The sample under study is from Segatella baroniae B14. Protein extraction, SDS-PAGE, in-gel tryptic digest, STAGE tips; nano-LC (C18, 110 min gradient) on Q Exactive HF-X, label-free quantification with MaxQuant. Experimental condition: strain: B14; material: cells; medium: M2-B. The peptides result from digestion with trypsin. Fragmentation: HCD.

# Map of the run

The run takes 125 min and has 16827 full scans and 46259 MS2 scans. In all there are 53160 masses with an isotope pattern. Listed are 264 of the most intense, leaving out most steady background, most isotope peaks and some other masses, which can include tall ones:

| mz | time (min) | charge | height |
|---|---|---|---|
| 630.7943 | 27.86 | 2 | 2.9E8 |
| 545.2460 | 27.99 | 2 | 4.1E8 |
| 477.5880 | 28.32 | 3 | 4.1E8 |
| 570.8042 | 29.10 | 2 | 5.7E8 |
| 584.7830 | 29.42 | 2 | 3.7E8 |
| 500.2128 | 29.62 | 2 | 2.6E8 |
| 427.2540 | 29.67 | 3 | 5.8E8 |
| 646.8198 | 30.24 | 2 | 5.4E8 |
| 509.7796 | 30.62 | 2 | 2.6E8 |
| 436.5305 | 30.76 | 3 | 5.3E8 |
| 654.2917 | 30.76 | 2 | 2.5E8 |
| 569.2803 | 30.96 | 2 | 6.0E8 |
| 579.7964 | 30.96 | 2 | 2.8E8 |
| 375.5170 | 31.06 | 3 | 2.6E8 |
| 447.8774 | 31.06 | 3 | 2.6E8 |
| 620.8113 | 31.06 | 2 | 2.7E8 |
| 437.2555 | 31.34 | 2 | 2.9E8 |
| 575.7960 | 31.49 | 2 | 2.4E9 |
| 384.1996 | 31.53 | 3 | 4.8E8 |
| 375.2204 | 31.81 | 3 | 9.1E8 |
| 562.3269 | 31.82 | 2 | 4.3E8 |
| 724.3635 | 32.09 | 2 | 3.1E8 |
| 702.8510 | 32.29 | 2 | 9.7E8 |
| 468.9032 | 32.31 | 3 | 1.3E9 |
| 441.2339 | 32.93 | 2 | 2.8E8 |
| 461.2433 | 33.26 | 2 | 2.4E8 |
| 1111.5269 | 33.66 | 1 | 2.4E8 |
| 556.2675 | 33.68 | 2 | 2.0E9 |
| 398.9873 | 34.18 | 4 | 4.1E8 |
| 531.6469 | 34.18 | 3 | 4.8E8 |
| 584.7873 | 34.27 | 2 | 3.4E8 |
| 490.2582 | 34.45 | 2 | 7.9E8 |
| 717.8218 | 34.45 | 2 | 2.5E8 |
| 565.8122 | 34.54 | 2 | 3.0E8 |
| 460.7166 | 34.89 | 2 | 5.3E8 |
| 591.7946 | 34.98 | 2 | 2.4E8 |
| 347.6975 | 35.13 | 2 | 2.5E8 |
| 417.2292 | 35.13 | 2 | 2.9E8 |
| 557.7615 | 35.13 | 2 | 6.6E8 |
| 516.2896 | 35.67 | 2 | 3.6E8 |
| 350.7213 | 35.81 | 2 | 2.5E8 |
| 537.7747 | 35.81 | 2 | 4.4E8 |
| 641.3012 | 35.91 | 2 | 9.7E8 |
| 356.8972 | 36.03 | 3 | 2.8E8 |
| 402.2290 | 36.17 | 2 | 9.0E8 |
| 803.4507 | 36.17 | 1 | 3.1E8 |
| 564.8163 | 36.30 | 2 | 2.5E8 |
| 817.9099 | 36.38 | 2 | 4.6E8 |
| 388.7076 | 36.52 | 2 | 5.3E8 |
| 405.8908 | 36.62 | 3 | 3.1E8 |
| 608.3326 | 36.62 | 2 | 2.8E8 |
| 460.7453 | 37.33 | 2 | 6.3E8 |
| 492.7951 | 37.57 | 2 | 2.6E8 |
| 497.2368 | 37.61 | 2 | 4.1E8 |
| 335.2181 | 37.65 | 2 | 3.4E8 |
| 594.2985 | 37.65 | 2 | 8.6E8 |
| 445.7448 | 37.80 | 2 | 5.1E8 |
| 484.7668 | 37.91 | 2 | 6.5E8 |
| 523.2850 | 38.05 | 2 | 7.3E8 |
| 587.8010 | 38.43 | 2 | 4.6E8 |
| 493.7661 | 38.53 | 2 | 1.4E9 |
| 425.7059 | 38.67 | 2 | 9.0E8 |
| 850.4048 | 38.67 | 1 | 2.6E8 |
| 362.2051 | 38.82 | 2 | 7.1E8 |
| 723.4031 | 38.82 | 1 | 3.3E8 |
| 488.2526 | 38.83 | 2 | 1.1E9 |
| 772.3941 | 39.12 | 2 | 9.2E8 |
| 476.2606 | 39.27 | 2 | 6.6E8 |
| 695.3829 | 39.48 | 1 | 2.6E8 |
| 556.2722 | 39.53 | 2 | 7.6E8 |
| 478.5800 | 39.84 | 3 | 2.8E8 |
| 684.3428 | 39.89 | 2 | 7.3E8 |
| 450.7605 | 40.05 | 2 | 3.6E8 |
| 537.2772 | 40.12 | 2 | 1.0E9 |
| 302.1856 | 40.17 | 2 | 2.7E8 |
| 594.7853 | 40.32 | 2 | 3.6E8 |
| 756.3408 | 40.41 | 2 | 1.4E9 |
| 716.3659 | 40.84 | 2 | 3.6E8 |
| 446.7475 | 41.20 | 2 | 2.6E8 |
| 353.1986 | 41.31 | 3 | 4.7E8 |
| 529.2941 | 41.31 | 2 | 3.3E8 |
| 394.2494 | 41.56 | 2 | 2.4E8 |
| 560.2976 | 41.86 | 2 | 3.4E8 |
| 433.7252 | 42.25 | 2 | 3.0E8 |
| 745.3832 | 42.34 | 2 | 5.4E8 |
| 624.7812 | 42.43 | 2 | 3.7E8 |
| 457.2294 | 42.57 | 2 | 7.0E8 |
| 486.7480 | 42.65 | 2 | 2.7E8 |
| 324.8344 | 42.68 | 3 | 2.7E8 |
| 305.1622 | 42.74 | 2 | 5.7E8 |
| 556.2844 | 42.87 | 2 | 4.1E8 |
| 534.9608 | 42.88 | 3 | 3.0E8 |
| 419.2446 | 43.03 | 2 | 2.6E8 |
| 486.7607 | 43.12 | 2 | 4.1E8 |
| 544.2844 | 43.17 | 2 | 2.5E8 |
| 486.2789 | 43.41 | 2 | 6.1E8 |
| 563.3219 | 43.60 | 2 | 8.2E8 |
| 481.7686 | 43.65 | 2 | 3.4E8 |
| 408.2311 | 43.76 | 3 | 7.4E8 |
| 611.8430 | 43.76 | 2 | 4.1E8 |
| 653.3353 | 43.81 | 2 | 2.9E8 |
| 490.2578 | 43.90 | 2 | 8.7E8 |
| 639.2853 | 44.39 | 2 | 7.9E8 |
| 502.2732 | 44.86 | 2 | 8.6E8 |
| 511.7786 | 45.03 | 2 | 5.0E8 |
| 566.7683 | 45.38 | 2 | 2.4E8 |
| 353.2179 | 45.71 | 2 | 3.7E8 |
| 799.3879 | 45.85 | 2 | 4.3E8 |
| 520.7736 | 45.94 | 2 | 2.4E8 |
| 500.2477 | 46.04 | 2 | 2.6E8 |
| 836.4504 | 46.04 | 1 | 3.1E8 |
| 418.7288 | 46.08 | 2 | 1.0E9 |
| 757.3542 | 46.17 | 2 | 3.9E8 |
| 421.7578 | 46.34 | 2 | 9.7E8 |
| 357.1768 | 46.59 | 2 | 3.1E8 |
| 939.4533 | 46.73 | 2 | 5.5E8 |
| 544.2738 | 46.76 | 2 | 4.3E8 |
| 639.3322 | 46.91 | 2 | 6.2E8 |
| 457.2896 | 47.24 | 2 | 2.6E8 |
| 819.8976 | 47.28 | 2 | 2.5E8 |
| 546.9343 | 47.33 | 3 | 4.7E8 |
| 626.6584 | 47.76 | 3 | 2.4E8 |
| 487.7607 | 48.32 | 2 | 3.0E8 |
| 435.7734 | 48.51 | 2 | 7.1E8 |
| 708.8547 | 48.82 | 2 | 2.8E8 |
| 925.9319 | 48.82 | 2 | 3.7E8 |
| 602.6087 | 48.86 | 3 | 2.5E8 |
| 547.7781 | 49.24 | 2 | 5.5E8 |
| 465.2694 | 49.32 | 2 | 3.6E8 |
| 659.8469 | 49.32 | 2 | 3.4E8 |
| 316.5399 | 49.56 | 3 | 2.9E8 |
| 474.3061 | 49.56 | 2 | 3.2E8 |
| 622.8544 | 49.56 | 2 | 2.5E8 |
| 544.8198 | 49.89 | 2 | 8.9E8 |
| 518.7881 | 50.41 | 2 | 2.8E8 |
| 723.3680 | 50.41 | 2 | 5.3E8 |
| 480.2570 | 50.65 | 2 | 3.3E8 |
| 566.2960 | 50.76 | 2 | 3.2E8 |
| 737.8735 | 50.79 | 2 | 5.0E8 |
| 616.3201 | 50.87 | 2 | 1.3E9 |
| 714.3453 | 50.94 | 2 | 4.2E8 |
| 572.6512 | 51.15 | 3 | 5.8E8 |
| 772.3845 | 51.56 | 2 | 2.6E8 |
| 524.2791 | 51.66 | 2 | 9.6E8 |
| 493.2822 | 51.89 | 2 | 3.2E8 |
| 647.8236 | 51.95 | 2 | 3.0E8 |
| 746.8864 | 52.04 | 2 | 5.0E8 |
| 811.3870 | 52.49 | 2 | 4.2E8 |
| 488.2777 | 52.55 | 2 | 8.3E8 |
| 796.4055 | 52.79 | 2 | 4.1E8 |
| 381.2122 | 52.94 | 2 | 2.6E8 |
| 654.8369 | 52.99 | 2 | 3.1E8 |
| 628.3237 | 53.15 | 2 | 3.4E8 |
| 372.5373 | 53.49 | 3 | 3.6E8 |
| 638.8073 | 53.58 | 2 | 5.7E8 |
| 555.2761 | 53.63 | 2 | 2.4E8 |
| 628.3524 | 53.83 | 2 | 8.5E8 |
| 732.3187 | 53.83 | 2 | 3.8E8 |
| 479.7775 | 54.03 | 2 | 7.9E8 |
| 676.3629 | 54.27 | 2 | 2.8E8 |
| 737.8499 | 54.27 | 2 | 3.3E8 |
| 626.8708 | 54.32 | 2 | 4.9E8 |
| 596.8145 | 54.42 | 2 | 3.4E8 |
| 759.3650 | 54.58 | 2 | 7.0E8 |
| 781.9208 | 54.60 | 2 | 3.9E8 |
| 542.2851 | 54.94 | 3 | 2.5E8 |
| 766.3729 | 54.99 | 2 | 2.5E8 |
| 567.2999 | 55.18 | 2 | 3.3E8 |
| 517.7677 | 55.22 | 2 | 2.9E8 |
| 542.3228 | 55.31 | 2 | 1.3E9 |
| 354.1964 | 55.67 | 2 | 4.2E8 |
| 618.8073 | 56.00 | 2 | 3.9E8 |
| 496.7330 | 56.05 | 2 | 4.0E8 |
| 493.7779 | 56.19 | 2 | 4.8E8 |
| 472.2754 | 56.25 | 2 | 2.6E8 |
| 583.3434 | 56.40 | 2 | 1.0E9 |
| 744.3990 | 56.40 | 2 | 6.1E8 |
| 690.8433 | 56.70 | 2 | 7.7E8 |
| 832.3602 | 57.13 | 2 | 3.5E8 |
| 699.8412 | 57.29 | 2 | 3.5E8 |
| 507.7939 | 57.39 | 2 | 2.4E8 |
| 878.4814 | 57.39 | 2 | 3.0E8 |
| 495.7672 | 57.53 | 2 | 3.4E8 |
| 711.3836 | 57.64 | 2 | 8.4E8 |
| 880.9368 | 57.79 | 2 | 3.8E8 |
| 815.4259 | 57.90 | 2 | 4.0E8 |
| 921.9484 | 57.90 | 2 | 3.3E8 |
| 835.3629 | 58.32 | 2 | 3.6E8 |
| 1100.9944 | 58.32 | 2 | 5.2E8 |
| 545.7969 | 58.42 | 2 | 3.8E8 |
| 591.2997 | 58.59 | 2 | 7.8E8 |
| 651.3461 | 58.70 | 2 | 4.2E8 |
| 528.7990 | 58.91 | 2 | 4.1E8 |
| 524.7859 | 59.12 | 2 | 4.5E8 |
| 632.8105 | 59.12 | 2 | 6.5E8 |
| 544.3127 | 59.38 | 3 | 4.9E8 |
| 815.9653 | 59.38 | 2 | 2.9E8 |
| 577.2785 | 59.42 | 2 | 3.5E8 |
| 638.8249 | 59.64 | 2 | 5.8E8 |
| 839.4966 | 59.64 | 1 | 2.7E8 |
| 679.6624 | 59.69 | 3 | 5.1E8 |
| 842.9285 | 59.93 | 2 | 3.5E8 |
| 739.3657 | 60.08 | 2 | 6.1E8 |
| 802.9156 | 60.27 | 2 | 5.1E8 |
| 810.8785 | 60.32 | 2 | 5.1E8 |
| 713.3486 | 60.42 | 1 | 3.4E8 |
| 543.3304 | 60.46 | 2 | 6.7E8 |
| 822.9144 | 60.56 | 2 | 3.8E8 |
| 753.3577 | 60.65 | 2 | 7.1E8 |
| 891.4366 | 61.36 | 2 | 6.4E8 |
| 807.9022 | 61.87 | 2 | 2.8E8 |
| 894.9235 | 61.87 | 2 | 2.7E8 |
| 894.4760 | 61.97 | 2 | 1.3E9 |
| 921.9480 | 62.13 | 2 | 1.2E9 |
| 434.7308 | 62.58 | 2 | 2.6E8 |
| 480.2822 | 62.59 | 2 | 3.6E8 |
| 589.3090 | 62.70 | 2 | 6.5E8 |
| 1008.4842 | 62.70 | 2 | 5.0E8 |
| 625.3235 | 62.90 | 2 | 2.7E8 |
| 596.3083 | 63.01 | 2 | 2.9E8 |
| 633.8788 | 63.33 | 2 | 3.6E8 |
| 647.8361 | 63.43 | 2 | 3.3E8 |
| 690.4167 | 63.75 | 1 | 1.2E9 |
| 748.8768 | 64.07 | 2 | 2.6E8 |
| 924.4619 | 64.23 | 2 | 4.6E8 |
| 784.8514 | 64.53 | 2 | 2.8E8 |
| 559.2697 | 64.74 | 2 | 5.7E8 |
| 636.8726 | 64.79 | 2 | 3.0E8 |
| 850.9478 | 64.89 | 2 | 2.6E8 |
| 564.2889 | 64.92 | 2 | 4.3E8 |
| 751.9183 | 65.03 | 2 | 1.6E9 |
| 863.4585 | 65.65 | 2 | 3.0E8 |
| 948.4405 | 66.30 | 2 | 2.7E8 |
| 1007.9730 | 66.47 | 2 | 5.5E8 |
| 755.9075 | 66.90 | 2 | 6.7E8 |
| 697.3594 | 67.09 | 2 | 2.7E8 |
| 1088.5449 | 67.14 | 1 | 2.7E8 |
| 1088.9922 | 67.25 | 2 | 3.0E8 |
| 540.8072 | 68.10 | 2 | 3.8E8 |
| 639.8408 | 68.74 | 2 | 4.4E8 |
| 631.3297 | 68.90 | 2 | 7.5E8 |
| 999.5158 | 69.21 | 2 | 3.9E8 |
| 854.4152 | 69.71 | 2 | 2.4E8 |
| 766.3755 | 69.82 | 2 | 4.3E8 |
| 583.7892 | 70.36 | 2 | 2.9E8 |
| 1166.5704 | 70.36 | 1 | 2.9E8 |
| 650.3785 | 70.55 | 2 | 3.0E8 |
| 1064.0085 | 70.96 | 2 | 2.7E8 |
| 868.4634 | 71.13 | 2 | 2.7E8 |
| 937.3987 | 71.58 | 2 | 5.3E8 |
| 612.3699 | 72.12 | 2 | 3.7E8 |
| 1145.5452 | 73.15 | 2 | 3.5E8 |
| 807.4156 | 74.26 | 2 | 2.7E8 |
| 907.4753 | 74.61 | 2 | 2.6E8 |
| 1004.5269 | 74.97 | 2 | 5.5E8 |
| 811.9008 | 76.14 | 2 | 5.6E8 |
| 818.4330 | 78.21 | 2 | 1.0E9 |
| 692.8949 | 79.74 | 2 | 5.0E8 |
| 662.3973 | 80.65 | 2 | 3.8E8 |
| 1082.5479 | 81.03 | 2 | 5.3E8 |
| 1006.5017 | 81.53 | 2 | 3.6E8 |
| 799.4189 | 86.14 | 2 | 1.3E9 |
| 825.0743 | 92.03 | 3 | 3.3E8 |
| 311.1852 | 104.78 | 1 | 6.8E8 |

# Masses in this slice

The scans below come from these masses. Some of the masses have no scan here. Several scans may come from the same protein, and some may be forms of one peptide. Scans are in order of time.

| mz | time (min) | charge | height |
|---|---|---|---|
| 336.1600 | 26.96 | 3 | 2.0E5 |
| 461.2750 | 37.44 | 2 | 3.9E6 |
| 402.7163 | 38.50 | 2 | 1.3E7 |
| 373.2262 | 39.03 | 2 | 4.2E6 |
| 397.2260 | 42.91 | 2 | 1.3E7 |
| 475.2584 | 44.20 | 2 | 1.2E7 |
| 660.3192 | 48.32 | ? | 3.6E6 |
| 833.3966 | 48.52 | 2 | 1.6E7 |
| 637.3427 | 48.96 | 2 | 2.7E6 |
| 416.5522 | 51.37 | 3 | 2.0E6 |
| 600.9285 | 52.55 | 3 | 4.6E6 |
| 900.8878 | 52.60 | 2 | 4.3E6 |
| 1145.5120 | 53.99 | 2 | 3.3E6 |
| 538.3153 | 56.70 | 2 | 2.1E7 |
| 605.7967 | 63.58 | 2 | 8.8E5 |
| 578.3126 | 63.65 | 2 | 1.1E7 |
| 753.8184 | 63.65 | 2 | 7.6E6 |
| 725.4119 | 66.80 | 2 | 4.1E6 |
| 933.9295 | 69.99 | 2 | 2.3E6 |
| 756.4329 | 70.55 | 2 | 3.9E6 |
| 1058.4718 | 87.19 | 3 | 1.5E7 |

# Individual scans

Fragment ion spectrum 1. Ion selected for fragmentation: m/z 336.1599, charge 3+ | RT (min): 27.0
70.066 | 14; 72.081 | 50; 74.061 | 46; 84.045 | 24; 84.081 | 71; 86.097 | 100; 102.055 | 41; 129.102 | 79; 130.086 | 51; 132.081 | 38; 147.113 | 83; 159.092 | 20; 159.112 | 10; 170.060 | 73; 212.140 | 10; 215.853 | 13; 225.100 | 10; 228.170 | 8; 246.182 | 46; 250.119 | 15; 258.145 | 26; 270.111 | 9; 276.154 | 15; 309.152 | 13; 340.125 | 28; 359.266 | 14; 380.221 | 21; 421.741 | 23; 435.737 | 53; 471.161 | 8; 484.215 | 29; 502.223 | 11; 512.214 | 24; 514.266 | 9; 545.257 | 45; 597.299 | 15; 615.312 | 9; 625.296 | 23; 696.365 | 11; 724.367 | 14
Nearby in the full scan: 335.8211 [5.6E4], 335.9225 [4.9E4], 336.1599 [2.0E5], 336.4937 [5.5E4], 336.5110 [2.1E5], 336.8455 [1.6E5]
Best candidate: WM(ox)KPGDEK
Estimated confidence: 70%
Explained peaks: 70.066 imm P, 74.061 y(1)²⁺, 84.045 imm E-H2O, 84.081 imm K-NH3, 102.055 imm E, 129.102 y(1)-H2O, 130.086 y(1)-NH3, 147.113 y(1), 159.092 imm W, 258.145 y(2)-H2O, 270.111 internal PGD, 276.154 y(2), 545.257 y(5)

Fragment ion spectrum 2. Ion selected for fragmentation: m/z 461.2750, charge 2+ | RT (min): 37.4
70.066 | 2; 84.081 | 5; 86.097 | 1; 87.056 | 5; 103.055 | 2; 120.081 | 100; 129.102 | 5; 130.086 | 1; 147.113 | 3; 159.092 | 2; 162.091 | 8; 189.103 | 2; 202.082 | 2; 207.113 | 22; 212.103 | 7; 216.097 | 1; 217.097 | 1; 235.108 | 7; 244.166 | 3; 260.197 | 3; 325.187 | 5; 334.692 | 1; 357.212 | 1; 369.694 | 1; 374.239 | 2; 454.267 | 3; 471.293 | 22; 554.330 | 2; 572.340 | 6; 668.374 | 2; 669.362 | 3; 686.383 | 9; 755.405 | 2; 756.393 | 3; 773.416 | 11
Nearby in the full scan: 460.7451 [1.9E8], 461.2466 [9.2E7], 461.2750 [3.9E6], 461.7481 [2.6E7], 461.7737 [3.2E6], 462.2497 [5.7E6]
Best candidate: KFTTSIPK
Estimated confidence: 80%
Explained peaks: 70.066 imm P, 84.081 imm K-NH3, 86.097 imm L/I, 120.081 imm F, 129.102 y(1)-H2O, 130.086 y(1)-NH3, 147.113 y(1), 244.166 y(2)
Apparently also in the isolation window: FSNTPNLK, 2+, precursor 460.75. Ions: 235.108 b(2), 260.197 y(2), 374.239 y(3), 471.293 y(4), 572.340 y(5), 686.383 y(6), 773.416 y(7)

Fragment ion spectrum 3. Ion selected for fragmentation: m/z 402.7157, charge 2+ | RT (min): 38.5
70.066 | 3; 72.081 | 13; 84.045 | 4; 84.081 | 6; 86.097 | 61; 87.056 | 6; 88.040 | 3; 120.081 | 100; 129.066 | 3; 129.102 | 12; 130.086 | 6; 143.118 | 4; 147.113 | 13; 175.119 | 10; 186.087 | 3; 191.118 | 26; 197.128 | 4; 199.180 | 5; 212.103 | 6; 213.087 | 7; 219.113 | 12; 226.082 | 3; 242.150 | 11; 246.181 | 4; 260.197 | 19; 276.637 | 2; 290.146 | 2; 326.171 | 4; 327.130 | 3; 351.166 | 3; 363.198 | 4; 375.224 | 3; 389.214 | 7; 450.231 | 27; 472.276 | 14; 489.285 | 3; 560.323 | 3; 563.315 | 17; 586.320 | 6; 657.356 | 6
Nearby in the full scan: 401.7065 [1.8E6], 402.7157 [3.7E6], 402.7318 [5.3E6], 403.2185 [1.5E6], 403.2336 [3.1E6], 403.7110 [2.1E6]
Best candidate: FANPDLK
Estimated confidence: 99%
Explained peaks: 70.066 imm P, 84.081 imm K-NH3, 86.097 imm L/I, 87.056 imm N, 88.040 imm D, 120.081 imm F, 129.102 y(1)-H2O, 130.086 y(1)-NH3, 147.113 y(1), 186.087 internal AN, 191.118 a(2), 212.103 internal NP, 213.087 internal PD, 219.113 b(2), 260.197 y(2), 326.171 internal PDL, 327.130 internal NPD, 375.224 y(3), 472.276 y(4), 586.320 y(5), 657.356 y(6)
Apparently also in the isolation window: AGLLSSTR, 2+, precursor 402.73. Ions: 129.066 b(2), 175.119 y(1), 242.150 b(3), 363.198 y(3), 450.231 y(4), 563.315 y(5)

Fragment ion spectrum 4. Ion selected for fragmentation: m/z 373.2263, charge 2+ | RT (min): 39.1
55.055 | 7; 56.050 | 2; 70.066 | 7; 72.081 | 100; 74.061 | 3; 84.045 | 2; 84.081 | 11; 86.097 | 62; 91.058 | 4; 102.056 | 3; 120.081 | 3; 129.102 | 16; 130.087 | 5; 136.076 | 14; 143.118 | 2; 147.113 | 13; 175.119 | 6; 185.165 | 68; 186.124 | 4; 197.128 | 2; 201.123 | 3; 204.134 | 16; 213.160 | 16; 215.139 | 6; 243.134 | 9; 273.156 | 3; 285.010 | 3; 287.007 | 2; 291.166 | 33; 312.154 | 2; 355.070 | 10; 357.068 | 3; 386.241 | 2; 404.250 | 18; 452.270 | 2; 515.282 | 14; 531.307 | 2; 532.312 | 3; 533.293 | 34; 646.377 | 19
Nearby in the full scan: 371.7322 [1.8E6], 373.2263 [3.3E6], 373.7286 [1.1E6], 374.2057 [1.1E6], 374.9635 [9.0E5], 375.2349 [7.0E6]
Best candidate: VLELSGK
Estimated confidence: 99%
Explained peaks: 72.081 imm V, 84.045 imm E-H2O, 84.081 imm K-NH3, 86.097 imm L/I, 102.056 imm E, 129.102 y(1)-H2O, 130.087 y(1)-NH3, 147.113 y(1), 185.165 a(2), 186.124 y(2)-H2O, 201.123 internal LS, 204.134 y(2), 213.160 b(2), 215.139 internal LE-CO, 243.134 internal LE, 273.156 y(3)-H2O, 291.166 y(3), 386.241 y(4)-H2O, 404.250 y(4), 515.282 y(5)-H2O, 533.293 y(5), 646.377 y(6)

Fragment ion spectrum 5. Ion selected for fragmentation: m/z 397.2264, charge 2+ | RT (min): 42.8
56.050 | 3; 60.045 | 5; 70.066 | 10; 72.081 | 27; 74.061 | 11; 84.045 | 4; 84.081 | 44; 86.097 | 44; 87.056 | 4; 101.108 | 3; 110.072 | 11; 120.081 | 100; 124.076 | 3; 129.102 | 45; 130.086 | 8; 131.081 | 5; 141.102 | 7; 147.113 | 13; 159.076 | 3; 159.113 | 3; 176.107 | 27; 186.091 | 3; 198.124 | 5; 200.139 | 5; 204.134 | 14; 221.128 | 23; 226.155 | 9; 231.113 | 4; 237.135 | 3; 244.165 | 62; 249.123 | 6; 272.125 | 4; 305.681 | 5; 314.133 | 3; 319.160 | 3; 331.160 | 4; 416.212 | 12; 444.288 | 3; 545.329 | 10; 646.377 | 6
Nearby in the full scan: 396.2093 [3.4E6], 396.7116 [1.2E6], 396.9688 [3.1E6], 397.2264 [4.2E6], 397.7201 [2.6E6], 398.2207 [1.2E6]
Best candidate: FTTSIPK
Estimated confidence: 99%
Explained peaks: 60.045 imm S, 70.066 imm P, 74.061 imm T, 84.081 imm K-NH3, 86.097 imm L/I, 101.108 imm K, 120.081 imm F, 129.102 y(1)-H2O, 130.086 y(1)-NH3, 147.113 y(1), 221.128 a(2), 226.155 y(2)-H2O, 231.113 b(2)-H2O, 244.165 y(2), 249.123 b(2), 545.329 y(5), 646.377 y(6)

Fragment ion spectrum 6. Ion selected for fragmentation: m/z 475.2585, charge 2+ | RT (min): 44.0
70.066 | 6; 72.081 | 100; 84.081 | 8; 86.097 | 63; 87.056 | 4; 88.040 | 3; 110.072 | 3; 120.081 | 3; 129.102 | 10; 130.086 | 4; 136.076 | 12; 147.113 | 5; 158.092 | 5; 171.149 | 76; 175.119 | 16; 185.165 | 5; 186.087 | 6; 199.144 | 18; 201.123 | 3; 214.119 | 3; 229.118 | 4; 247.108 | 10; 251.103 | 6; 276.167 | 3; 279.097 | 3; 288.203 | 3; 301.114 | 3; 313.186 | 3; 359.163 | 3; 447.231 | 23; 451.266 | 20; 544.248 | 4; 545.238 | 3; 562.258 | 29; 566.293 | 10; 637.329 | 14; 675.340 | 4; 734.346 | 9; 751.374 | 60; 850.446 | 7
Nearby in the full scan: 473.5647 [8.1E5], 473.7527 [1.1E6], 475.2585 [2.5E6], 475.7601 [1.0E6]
Best candidate: VVNADYLR
Estimated confidence: 99%
Explained peaks: 72.081 imm V, 86.097 imm L/I, 87.056 imm N, 88.040 imm D, 136.076 imm Y, 158.092 y(1)-NH3, 171.149 a(2), 175.119 y(1), 186.087 internal NA, 199.144 b(2), 214.119 internal VN, 251.103 internal DY-CO, 279.097 internal DY, 288.203 y(2), 301.114 internal NAD, 313.186 b(3), 451.266 y(3), 566.293 y(4), 637.329 y(5), 734.346 y(6)-NH3, 751.374 y(6), 850.446 y(7)

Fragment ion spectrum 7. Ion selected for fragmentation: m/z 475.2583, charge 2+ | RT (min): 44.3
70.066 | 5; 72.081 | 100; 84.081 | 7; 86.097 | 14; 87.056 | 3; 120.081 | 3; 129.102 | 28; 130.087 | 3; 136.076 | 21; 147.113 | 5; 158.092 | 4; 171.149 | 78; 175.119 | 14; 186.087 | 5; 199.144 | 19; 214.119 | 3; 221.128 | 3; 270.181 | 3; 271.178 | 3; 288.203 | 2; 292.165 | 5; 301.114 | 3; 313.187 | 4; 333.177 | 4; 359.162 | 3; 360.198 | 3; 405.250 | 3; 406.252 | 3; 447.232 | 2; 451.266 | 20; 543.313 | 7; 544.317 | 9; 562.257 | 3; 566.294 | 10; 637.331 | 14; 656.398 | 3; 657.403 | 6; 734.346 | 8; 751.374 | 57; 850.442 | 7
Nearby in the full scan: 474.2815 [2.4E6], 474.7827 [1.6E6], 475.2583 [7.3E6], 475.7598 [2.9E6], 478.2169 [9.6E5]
The same precursor as scan 6 and at about the same time. The peaks in common include scan 6's b(3), y(1), y(2), y(3), y(4), y(5), y(6) and y(7).
Best candidate: VVNADYLR
Estimated confidence: 99%
Explained peaks: 72.081 imm V, 86.097 imm L/I, 87.056 imm N, 136.076 imm Y, 158.092 y(1)-NH3, 171.149 a(2), 175.119 y(1), 186.087 internal NA, 199.144 b(2), 214.119 internal VN, 271.178 y(2)-NH3, 288.203 y(2), 301.114 internal NAD, 313.187 b(3), 451.266 y(3), 566.294 y(4), 637.331 y(5), 734.346 y(6)-NH3, 751.374 y(6), 850.442 y(7)
Apparently also in the isolation window: YKIPIADK, 2+, precursor 474.28. Ions: 147.113 y(1), 292.165 b(2), 333.177 y(3), 405.250 b(3), 543.313 y(5), 656.398 y(6)

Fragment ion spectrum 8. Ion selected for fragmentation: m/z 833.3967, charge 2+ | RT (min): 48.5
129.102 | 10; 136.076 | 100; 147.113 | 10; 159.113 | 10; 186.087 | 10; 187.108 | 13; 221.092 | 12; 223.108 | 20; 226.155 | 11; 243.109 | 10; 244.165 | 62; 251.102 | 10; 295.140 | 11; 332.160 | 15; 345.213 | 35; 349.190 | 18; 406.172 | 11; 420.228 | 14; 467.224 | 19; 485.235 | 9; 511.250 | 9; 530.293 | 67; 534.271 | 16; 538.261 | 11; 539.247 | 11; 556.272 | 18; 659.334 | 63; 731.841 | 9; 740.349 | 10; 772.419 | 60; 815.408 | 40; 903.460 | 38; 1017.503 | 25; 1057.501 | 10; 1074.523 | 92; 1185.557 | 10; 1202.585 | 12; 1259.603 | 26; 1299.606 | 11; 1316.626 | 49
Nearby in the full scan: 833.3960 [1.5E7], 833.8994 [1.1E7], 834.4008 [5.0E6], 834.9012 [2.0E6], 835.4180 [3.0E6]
Best candidate: VSYGGQGNMLEGQTPK
Estimated confidence: 99%
Explained peaks: 129.102 y(1)-H2O, 136.076 imm Y, 147.113 y(1), 159.113 a(2), 186.087 internal GQ, 187.108 b(2), 221.092 internal YG, 223.108 internal SY-CO, 226.155 y(2)-H2O, 243.109 internal GGQ, 244.165 y(2), 251.102 internal SY, 332.160 b(3)-H2O, 345.213 y(3), 406.172 internal YGGQ, 530.293 y(5), 659.334 y(6), 731.841 y(14)-NH3²⁺, 740.349 y(14)²⁺, 772.419 y(7), 903.460 y(8), 1017.503 y(9), 1057.501 y(10)-NH3, 1074.523 y(10), 1185.557 y(11)-NH3, 1202.585 y(11), 1259.603 y(12), 1299.606 y(13)-NH3, 1316.626 y(13)

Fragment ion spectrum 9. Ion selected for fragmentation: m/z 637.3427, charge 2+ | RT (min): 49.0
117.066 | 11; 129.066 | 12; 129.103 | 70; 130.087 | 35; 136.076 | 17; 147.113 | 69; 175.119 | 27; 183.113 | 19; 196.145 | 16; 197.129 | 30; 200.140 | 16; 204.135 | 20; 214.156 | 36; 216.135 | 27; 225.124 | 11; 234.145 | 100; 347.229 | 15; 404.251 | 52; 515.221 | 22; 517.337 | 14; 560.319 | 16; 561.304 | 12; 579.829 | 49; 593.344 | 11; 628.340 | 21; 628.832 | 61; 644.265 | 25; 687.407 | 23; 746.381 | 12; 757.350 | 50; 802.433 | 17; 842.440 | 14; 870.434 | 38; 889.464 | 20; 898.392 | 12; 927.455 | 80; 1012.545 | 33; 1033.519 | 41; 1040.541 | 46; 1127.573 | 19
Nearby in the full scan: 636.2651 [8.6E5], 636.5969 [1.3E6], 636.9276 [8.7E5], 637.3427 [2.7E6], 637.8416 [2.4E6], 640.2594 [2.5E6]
Best candidate: DRQDELIGLSK
Estimated confidence: 99%
Explained peaks: 129.103 y(1)-H2O, 130.087 y(1)-NH3, 147.113 y(1), 216.135 y(2)-H2O, 234.145 y(2), 347.229 y(3), 404.251 y(4), 515.221 b(4), 517.337 y(5), 579.829 y(10)²⁺, 628.340 precursor-H2O²⁺, 628.832 precursor-NH3²⁺, 644.265 b(5), 757.350 b(6), 842.440 a(7), 870.434 b(7), 927.455 b(8), 1012.545 a(9), 1040.541 b(9), 1127.573 b(10)

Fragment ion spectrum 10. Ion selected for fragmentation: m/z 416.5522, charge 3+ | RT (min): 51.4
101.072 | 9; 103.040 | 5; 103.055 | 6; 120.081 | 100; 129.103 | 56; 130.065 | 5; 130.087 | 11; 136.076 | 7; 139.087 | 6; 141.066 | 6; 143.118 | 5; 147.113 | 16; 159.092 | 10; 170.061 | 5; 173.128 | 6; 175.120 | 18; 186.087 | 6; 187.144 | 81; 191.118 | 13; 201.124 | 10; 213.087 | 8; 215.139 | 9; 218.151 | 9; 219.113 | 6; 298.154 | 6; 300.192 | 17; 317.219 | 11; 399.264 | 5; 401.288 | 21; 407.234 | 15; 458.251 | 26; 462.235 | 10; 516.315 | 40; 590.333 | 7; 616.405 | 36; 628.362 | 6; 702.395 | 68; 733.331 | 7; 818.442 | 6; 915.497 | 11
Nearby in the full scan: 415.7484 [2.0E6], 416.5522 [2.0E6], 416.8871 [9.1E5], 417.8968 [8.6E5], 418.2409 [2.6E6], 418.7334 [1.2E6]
Relative to scan 3, this peptide measures about 443.22 Da heavier. Shared peaks include scan 3's b(2) and y(1). Shifted by that mass: that scan's y(3) to 818.442 (y(6) here), y(4) to 915.497 (y(7) here).
Best candidate: FANPDLKWEK
Estimated confidence: 99%
Explained peaks: 120.081 imm F, 129.103 y(1)-H2O, 130.087 y(1)-NH3, 147.113 y(1), 159.092 imm W, 191.118 a(2), 219.113 b(2), 458.251 y(7)²⁺, 462.235 y(3), 590.333 y(4), 818.442 y(6), 915.497 y(7)

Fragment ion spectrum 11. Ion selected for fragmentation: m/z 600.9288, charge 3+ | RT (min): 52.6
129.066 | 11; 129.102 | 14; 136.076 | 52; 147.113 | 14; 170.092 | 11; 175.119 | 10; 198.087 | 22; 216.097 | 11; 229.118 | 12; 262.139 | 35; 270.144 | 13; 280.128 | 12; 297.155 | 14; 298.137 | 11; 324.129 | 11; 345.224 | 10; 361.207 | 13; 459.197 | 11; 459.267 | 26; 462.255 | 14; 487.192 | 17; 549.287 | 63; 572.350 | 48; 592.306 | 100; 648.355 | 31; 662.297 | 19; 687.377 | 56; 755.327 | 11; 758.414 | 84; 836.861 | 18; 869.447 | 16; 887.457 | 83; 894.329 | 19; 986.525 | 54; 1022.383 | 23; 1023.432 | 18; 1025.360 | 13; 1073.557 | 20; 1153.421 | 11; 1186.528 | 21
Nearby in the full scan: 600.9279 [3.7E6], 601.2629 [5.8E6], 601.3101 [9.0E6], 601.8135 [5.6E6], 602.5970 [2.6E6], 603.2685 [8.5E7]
Best candidate: GAYDAHYDEMVSTVDK
Estimated confidence: 99%
Explained peaks: 129.066 b(2), 129.102 y(1)-H2O, 136.076 imm Y, 147.113 y(1), 262.139 y(2), 324.129 internal DAH, 361.207 y(3), 462.255 y(4), 487.192 internal YDAH, 549.287 y(5), 648.355 y(6), 662.297 y(11)²⁺, 755.327 y(13)²⁺, 836.861 y(14)²⁺, 1022.383 b(9), 1153.421 b(10), 1186.528 y(10)

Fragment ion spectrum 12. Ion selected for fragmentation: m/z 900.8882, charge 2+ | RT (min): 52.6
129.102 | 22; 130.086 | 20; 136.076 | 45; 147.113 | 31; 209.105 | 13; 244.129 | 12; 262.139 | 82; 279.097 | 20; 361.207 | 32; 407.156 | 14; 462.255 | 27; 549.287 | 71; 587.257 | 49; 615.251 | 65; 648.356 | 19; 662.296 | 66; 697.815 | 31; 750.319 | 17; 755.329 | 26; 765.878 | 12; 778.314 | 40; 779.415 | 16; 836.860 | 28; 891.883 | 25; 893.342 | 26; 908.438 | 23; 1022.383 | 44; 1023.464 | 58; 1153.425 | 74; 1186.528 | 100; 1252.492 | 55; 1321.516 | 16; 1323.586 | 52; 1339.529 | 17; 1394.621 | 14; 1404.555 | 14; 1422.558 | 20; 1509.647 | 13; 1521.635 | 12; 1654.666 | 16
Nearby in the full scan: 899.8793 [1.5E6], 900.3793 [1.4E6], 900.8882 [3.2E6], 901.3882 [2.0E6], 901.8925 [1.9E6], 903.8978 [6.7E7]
Same neutral mass as scan 11, at another charge and at about the same time. Shared peaks include that scan's y(3), y(4), y(5), y(6), y(10), y(11)²⁺, y(13)²⁺ and y(14)²⁺.
Best candidate: GAYDAHYDEMVSTVDK
Estimated confidence: 99%
Explained peaks: 129.102 y(1)-H2O, 130.086 y(1)-NH3, 136.076 imm Y, 147.113 y(1), 209.105 internal AH, 244.129 y(2)-H2O, 262.139 y(2), 279.097 internal YD, 361.207 y(3), 407.156 b(4), 462.255 y(4), 549.287 y(5), 587.257 a(6), 615.251 b(6), 648.356 y(6), 662.296 y(11)²⁺, 697.815 y(12)²⁺, 750.319 a(7), 755.329 y(13)²⁺, 778.314 b(7), 836.860 y(14)²⁺, 891.883 precursor-H2O²⁺, 893.342 b(8), 908.438 y(8), 1022.383 b(9), 1023.464 y(9), 1153.425 b(10), 1186.528 y(10), 1252.492 b(11), 1321.516 b(12)-H2O, 1323.586 y(11), 1339.529 b(12), 1394.621 y(12), 1422.558 b(13)-H2O, 1509.647 y(13), 1521.635 b(14)-H2O, 1654.666 b(15)

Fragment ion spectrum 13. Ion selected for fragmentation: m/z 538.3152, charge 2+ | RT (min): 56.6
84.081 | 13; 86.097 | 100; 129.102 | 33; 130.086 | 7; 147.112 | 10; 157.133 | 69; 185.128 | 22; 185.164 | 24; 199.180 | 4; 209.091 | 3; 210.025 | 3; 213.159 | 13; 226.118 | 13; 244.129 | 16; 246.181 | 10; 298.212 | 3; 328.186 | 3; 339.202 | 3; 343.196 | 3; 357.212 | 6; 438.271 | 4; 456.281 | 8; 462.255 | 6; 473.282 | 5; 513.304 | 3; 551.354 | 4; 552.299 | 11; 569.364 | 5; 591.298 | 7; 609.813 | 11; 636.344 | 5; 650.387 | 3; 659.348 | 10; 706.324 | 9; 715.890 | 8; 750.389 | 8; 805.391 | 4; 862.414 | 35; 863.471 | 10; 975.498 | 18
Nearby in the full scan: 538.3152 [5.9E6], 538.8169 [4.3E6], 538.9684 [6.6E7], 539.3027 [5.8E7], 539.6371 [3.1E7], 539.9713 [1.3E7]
Best candidate: VLLNYGLQR
Estimated confidence: 99%
Explained peaks: 86.097 imm L/I, 185.164 a(2), 213.159 b(2), 473.282 y(4), 636.344 y(5), 750.389 y(6), 863.471 y(7)
Apparently also in the isolation window: AIIVDKLGVDESEVK, 3+, precursor 538.97. Ions: 147.112 y(1), 185.128 b(2), 246.181 y(2), 298.212 b(3), 462.255 y(4), 591.298 y(5), 706.324 y(6), 805.391 y(7), 862.414 y(8), 975.498 y(9)

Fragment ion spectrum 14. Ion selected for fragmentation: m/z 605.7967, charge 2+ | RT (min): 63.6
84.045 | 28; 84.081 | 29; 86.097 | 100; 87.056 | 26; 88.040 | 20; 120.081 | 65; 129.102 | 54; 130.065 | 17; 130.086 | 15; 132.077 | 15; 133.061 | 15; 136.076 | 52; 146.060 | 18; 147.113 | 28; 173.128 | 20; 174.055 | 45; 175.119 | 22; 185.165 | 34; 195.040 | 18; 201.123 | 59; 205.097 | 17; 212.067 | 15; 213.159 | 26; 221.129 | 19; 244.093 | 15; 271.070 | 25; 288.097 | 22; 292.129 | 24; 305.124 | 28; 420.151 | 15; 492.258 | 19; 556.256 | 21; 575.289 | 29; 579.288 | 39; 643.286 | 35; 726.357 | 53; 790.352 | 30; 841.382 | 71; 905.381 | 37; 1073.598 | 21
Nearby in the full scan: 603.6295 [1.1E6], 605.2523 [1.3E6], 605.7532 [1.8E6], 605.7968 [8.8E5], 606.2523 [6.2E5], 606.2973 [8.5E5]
Best candidate: no confident match

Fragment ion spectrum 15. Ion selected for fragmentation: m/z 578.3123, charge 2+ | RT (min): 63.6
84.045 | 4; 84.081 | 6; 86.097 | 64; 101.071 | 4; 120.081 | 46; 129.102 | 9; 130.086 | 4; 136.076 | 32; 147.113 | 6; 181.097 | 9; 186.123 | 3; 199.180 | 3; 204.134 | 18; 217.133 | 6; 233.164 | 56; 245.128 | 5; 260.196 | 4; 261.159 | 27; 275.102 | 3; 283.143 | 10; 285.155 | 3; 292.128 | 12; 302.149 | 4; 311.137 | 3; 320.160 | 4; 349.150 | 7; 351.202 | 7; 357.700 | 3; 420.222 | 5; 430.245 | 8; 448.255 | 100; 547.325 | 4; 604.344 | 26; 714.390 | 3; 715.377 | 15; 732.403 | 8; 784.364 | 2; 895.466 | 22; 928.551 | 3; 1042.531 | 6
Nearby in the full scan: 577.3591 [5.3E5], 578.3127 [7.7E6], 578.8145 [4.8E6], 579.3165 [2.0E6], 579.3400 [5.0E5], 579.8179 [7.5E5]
Best candidate: IFYQGVPFGK
Estimated confidence: 99%
Explained peaks: 84.045 imm Q-NH3, 84.081 imm K-NH3, 86.097 imm L/I, 101.071 imm Q, 120.081 imm F, 129.102 y(1)-H2O, 130.086 y(1)-NH3, 136.076 imm Y, 147.113 y(1), 186.123 y(2)-H2O, 204.134 y(2), 217.133 internal PF-CO, 233.164 a(2), 245.128 internal PF, 261.159 b(2), 283.143 internal FY-CO, 285.155 internal QGV, 292.128 internal YQ, 302.149 internal PFG, 311.137 internal FY, 349.150 internal YQG, 351.202 y(3), 430.245 y(4)-H2O, 448.255 y(4), 547.325 y(5), 604.344 y(6), 715.377 y(7)-NH3, 732.403 y(7), 895.466 y(8), 1042.531 y(9)

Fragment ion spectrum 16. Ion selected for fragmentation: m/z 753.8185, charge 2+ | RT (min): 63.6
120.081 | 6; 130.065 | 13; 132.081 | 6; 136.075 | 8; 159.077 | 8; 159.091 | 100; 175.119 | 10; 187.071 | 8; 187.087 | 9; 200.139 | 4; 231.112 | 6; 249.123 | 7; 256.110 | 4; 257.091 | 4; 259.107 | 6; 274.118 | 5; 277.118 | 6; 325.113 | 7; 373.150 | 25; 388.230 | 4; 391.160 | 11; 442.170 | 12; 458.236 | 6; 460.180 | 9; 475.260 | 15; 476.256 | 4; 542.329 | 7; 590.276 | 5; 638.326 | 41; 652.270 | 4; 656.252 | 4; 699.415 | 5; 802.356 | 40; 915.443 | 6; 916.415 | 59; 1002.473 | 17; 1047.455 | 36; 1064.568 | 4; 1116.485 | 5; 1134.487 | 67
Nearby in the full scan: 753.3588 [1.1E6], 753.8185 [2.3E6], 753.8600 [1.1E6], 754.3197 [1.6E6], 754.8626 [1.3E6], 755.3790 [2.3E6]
Best candidate: DAWSMYDYSNVR
Estimated confidence: 99%
Explained peaks: 136.075 imm Y, 159.077 a(2), 159.091 imm W, 175.119 y(1), 187.071 b(2), 256.110 internal WS-H2O, 274.118 internal WS, 373.150 b(3), 388.230 y(3), 442.170 b(4)-H2O, 458.236 y(4)-NH3, 460.180 b(4), 475.260 y(4), 638.326 y(5), 652.270 y(10)-NH3²⁺, 916.415 y(7), 1047.455 y(8), 1116.485 y(9)-H2O, 1134.487 y(9)
Apparently also in the isolation window: EFNISIPDDQAEK, 2+, precursor 753.36. Ions: 277.118 b(2), 391.160 b(3), 590.276 y(5), 802.356 y(7), 915.443 y(8), 1002.473 y(9)

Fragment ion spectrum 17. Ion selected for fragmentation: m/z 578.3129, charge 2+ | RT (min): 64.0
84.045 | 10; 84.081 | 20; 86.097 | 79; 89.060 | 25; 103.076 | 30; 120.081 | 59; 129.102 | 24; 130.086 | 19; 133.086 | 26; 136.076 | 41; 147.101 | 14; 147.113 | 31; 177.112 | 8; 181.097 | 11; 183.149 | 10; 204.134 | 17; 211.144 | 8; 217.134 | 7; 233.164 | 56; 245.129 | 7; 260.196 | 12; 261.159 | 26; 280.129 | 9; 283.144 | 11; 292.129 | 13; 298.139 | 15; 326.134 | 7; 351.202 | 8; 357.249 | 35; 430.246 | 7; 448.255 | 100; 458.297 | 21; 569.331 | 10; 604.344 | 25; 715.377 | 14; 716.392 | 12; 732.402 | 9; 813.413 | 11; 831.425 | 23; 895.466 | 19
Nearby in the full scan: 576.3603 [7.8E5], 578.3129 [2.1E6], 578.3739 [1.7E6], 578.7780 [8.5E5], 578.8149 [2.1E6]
Same precursor as scan 15 and at about the same time. The peaks in common include that scan's b(2), y(1), y(2), y(3), y(4), y(6), y(7) and y(8).
Best candidate: IFYQGVPFGK
Estimated confidence: 99%
Explained peaks: 84.045 imm Q-NH3, 84.081 imm K-NH3, 86.097 imm L/I, 120.081 imm F, 129.102 y(1)-H2O, 130.086 y(1)-NH3, 136.076 imm Y, 147.113 y(1), 204.134 y(2), 217.134 internal PF-CO, 233.164 a(2), 245.129 internal PF, 261.159 b(2), 292.129 internal YQ, 351.202 y(3), 430.246 y(4)-H2O, 448.255 y(4), 604.344 y(6), 715.377 y(7)-NH3, 732.402 y(7), 895.466 y(8)

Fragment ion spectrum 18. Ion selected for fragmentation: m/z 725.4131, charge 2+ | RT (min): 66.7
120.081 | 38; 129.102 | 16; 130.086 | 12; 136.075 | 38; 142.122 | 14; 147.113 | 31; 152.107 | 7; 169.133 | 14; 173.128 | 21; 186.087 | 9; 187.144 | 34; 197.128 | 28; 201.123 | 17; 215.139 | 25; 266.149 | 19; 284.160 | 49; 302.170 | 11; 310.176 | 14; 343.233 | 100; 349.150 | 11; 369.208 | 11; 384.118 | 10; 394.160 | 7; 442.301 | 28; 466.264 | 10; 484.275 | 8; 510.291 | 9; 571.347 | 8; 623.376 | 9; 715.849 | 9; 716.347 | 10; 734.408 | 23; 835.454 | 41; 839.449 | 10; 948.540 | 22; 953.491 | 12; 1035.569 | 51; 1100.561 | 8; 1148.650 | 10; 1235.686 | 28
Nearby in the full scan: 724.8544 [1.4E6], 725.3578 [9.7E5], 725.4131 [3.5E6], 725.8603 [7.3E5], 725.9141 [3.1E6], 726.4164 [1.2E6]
Best candidate: LTSLSLTYEVPVK
Estimated confidence: 99%
Explained peaks: 129.102 y(1)-H2O, 130.086 y(1)-NH3, 136.075 imm Y, 147.113 y(1), 173.128 internal SL-CO, 187.144 a(2), 197.128 b(2)-H2O, 201.123 internal SL, 215.139 b(2), 284.160 b(3)-H2O, 302.170 b(3), 343.233 y(3), 394.160 internal TYE, 442.301 y(4), 466.264 y(8)-NH3²⁺, 484.275 b(5)-H2O, 571.347 y(5), 734.408 y(6), 835.454 y(7), 948.540 y(8), 1035.569 y(9), 1148.650 y(10), 1235.686 y(11)
Apparently also in the isolation window: QGYFNTDLSLYK, 2+, precursor 724.86. Ions: 186.087 b(2), 310.176 y(2), 349.150 b(3), 510.291 y(4), 623.376 y(5), 839.449 y(7), 953.491 y(8), 1100.561 y(9)

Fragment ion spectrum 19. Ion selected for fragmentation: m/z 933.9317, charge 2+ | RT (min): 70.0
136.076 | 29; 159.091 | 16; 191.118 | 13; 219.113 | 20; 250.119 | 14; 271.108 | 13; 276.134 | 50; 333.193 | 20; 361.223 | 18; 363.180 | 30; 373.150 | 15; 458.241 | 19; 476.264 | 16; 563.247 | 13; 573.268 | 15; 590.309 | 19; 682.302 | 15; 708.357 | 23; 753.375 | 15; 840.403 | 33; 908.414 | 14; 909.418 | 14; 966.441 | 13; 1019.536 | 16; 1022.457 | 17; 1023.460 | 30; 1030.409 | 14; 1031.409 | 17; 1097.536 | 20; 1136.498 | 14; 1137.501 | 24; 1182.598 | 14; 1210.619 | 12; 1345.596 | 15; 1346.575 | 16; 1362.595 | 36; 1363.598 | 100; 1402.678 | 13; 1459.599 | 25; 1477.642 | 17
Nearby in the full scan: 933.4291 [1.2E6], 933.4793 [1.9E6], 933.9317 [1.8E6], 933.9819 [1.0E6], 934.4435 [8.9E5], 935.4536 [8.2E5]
Best candidate: FAGLNPENGGPTFDDWK via the M+2 peak
Estimated confidence: 95%
Explained peaks: 159.091 imm W, 191.118 a(2), 219.113 b(2), 276.134 b(3), 333.193 y(2), 563.247 y(4), 908.414 y(7), 909.418 y(7) isotope, 1022.457 y(9), 1023.460 y(9) isotope, 1136.498 y(10), 1137.501 y(10) isotope, 1362.595 y(12), 1363.598 y(12) isotope, 1459.599 y(13)-NH3

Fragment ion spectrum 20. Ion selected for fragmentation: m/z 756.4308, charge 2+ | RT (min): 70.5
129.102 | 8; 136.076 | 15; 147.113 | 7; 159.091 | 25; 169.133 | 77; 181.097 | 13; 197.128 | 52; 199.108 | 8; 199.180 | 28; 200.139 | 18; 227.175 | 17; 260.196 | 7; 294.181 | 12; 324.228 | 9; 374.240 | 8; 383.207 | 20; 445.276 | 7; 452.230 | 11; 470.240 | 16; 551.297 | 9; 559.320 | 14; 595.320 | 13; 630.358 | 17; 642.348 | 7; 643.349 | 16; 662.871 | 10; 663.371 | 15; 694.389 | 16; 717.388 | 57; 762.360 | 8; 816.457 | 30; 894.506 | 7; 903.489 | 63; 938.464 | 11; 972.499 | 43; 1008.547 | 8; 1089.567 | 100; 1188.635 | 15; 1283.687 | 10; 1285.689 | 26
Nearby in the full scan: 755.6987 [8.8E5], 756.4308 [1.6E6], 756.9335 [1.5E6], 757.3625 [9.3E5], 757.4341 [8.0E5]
Best candidate: ILPVWSVSANANLK
Estimated confidence: 99%
Explained peaks: 129.102 y(1)-H2O, 147.113 y(1), 159.091 imm W, 169.133 internal PV-CO, 197.128 internal PV, 199.180 a(2), 227.175 b(2), 260.196 y(2), 324.228 b(3), 374.240 y(3), 383.207 internal PVW, 445.276 y(4), 470.240 internal PVWS, 559.320 y(5), 630.358 y(6), 643.349 y(12)²⁺, 717.388 y(7), 816.457 y(8), 903.489 y(9), 1089.567 y(10), 1188.635 y(11), 1285.689 y(12)
Apparently also in the isolation window: SHDQQVSGVASYNSLVSYLGR, 3+, precursor 756.38. Ions: 595.320 y(5), 694.389 y(6), 894.506 y(8), 1008.547 y(9)

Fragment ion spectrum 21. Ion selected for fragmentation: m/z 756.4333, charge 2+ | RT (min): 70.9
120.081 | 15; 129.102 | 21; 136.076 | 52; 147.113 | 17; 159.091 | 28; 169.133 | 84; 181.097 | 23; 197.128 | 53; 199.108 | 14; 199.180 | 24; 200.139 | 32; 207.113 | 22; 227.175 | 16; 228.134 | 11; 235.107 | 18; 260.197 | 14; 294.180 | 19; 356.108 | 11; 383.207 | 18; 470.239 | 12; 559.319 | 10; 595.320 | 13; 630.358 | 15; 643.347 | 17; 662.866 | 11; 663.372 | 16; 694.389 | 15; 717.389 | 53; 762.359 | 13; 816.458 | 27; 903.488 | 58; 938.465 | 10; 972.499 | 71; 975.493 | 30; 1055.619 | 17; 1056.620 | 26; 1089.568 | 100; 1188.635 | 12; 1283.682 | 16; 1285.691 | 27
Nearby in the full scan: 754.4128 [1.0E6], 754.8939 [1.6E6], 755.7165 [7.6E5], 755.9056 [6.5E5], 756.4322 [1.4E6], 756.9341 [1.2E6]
The same precursor as scan 20 and at about the same time. Recurring here: that scan's y(6), y(7), y(8), y(9), y(10), y(11), y(12) and y(12)²⁺.
Best candidate: ILPVWSVSANANLK
Estimated confidence: 99%
Explained peaks: 129.102 y(1)-H2O, 147.113 y(1), 159.091 imm W, 199.180 a(2), 227.175 b(2), 260.197 y(2), 383.207 internal PVW, 470.239 internal PVWS, 559.319 y(5), 630.358 y(6), 643.347 y(12)²⁺, 717.389 y(7), 816.458 y(8), 903.488 y(9), 1089.568 y(10), 1188.635 y(11), 1285.691 y(12)

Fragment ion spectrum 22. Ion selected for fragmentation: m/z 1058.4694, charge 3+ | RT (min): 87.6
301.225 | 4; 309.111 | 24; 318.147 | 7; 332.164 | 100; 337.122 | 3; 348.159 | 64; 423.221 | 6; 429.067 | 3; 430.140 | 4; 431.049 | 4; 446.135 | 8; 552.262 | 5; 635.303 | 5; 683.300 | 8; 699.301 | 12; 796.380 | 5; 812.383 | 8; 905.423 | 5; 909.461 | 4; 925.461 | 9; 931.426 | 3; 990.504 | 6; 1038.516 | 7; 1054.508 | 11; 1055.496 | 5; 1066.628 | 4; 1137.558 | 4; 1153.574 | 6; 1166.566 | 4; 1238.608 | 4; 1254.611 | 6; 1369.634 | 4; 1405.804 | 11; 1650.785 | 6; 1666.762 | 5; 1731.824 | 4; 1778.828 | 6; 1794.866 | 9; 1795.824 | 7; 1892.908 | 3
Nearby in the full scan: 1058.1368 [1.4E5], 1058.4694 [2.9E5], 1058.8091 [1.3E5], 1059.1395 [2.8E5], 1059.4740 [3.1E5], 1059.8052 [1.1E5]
Best candidate: no peptide assigned

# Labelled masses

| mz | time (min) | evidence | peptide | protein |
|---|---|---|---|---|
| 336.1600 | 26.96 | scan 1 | WM(ox)KPGDEK (uncertain) | Putative membrane protein (D8E0Q3), if the peptide is right |
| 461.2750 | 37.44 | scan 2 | KFTTSIPK (uncertain) | Putative membrane protein (D8E0Q3), if the peptide is right |
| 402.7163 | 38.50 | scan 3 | FANPDLK | Putative membrane protein (D8E0Q3) |
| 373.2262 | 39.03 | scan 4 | VLELSGK | Putative membrane protein (D8E0Q3) |
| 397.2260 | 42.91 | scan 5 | FTTSIPK | Putative membrane protein (D8E0Q3) |
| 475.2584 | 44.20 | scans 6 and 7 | VVNADYLR | Putative membrane protein (D8E0Q3) |
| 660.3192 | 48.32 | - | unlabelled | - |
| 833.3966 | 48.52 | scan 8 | VSYGGQGNMLEGQTPK | Putative membrane protein (D8E0Q3) |
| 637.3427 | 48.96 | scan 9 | DRQDELIGLSK | Putative membrane protein (D8E0Q3) |
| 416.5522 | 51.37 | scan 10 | FANPDLKWEK | Putative membrane protein (D8E0Q3) |
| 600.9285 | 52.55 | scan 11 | GAYDAHYDEMVSTVDK | Putative membrane protein (D8E0Q3) |
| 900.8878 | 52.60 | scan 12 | GAYDAHYDEMVSTVDK | Putative membrane protein (D8E0Q3) |
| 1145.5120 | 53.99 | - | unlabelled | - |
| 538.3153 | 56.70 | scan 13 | VLLNYGLQR | Putative membrane protein (D8E0Q3) |
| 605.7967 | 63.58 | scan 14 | unlabelled | - |
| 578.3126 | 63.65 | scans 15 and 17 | IFYQGVPFGK | Putative membrane protein (D8E0Q3) |
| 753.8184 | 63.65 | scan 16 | DAWSMYDYSNVR | Putative membrane protein (D8E0Q3) |
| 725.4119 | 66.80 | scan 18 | LTSLSLTYEVPVK | Putative membrane protein (D8E0Q3) |
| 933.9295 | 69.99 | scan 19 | FAGLNPENGGPTFDDWK via the M+2 peak | Putative membrane protein (D8E0Q3) |
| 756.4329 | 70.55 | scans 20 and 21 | ILPVWSVSANANLK | Putative membrane protein (D8E0Q3) |
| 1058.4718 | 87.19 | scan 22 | unlabelled | - |

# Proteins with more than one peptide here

- Scans 3, 4, 5, 6, 7, 8, 9, 10, 11, 12, 13, 15, 16, 17, 18, 19, 20 and 21: 14 peptides of Putative membrane protein (PBR_0103, D8E0Q3, Segatella baroniae). These scans cover residues 306-312, 372-385, 402-417, 423-448, 569-596, 603-609 and 707-758 of its 805 residues. Scans 1 and 2 may belong here too.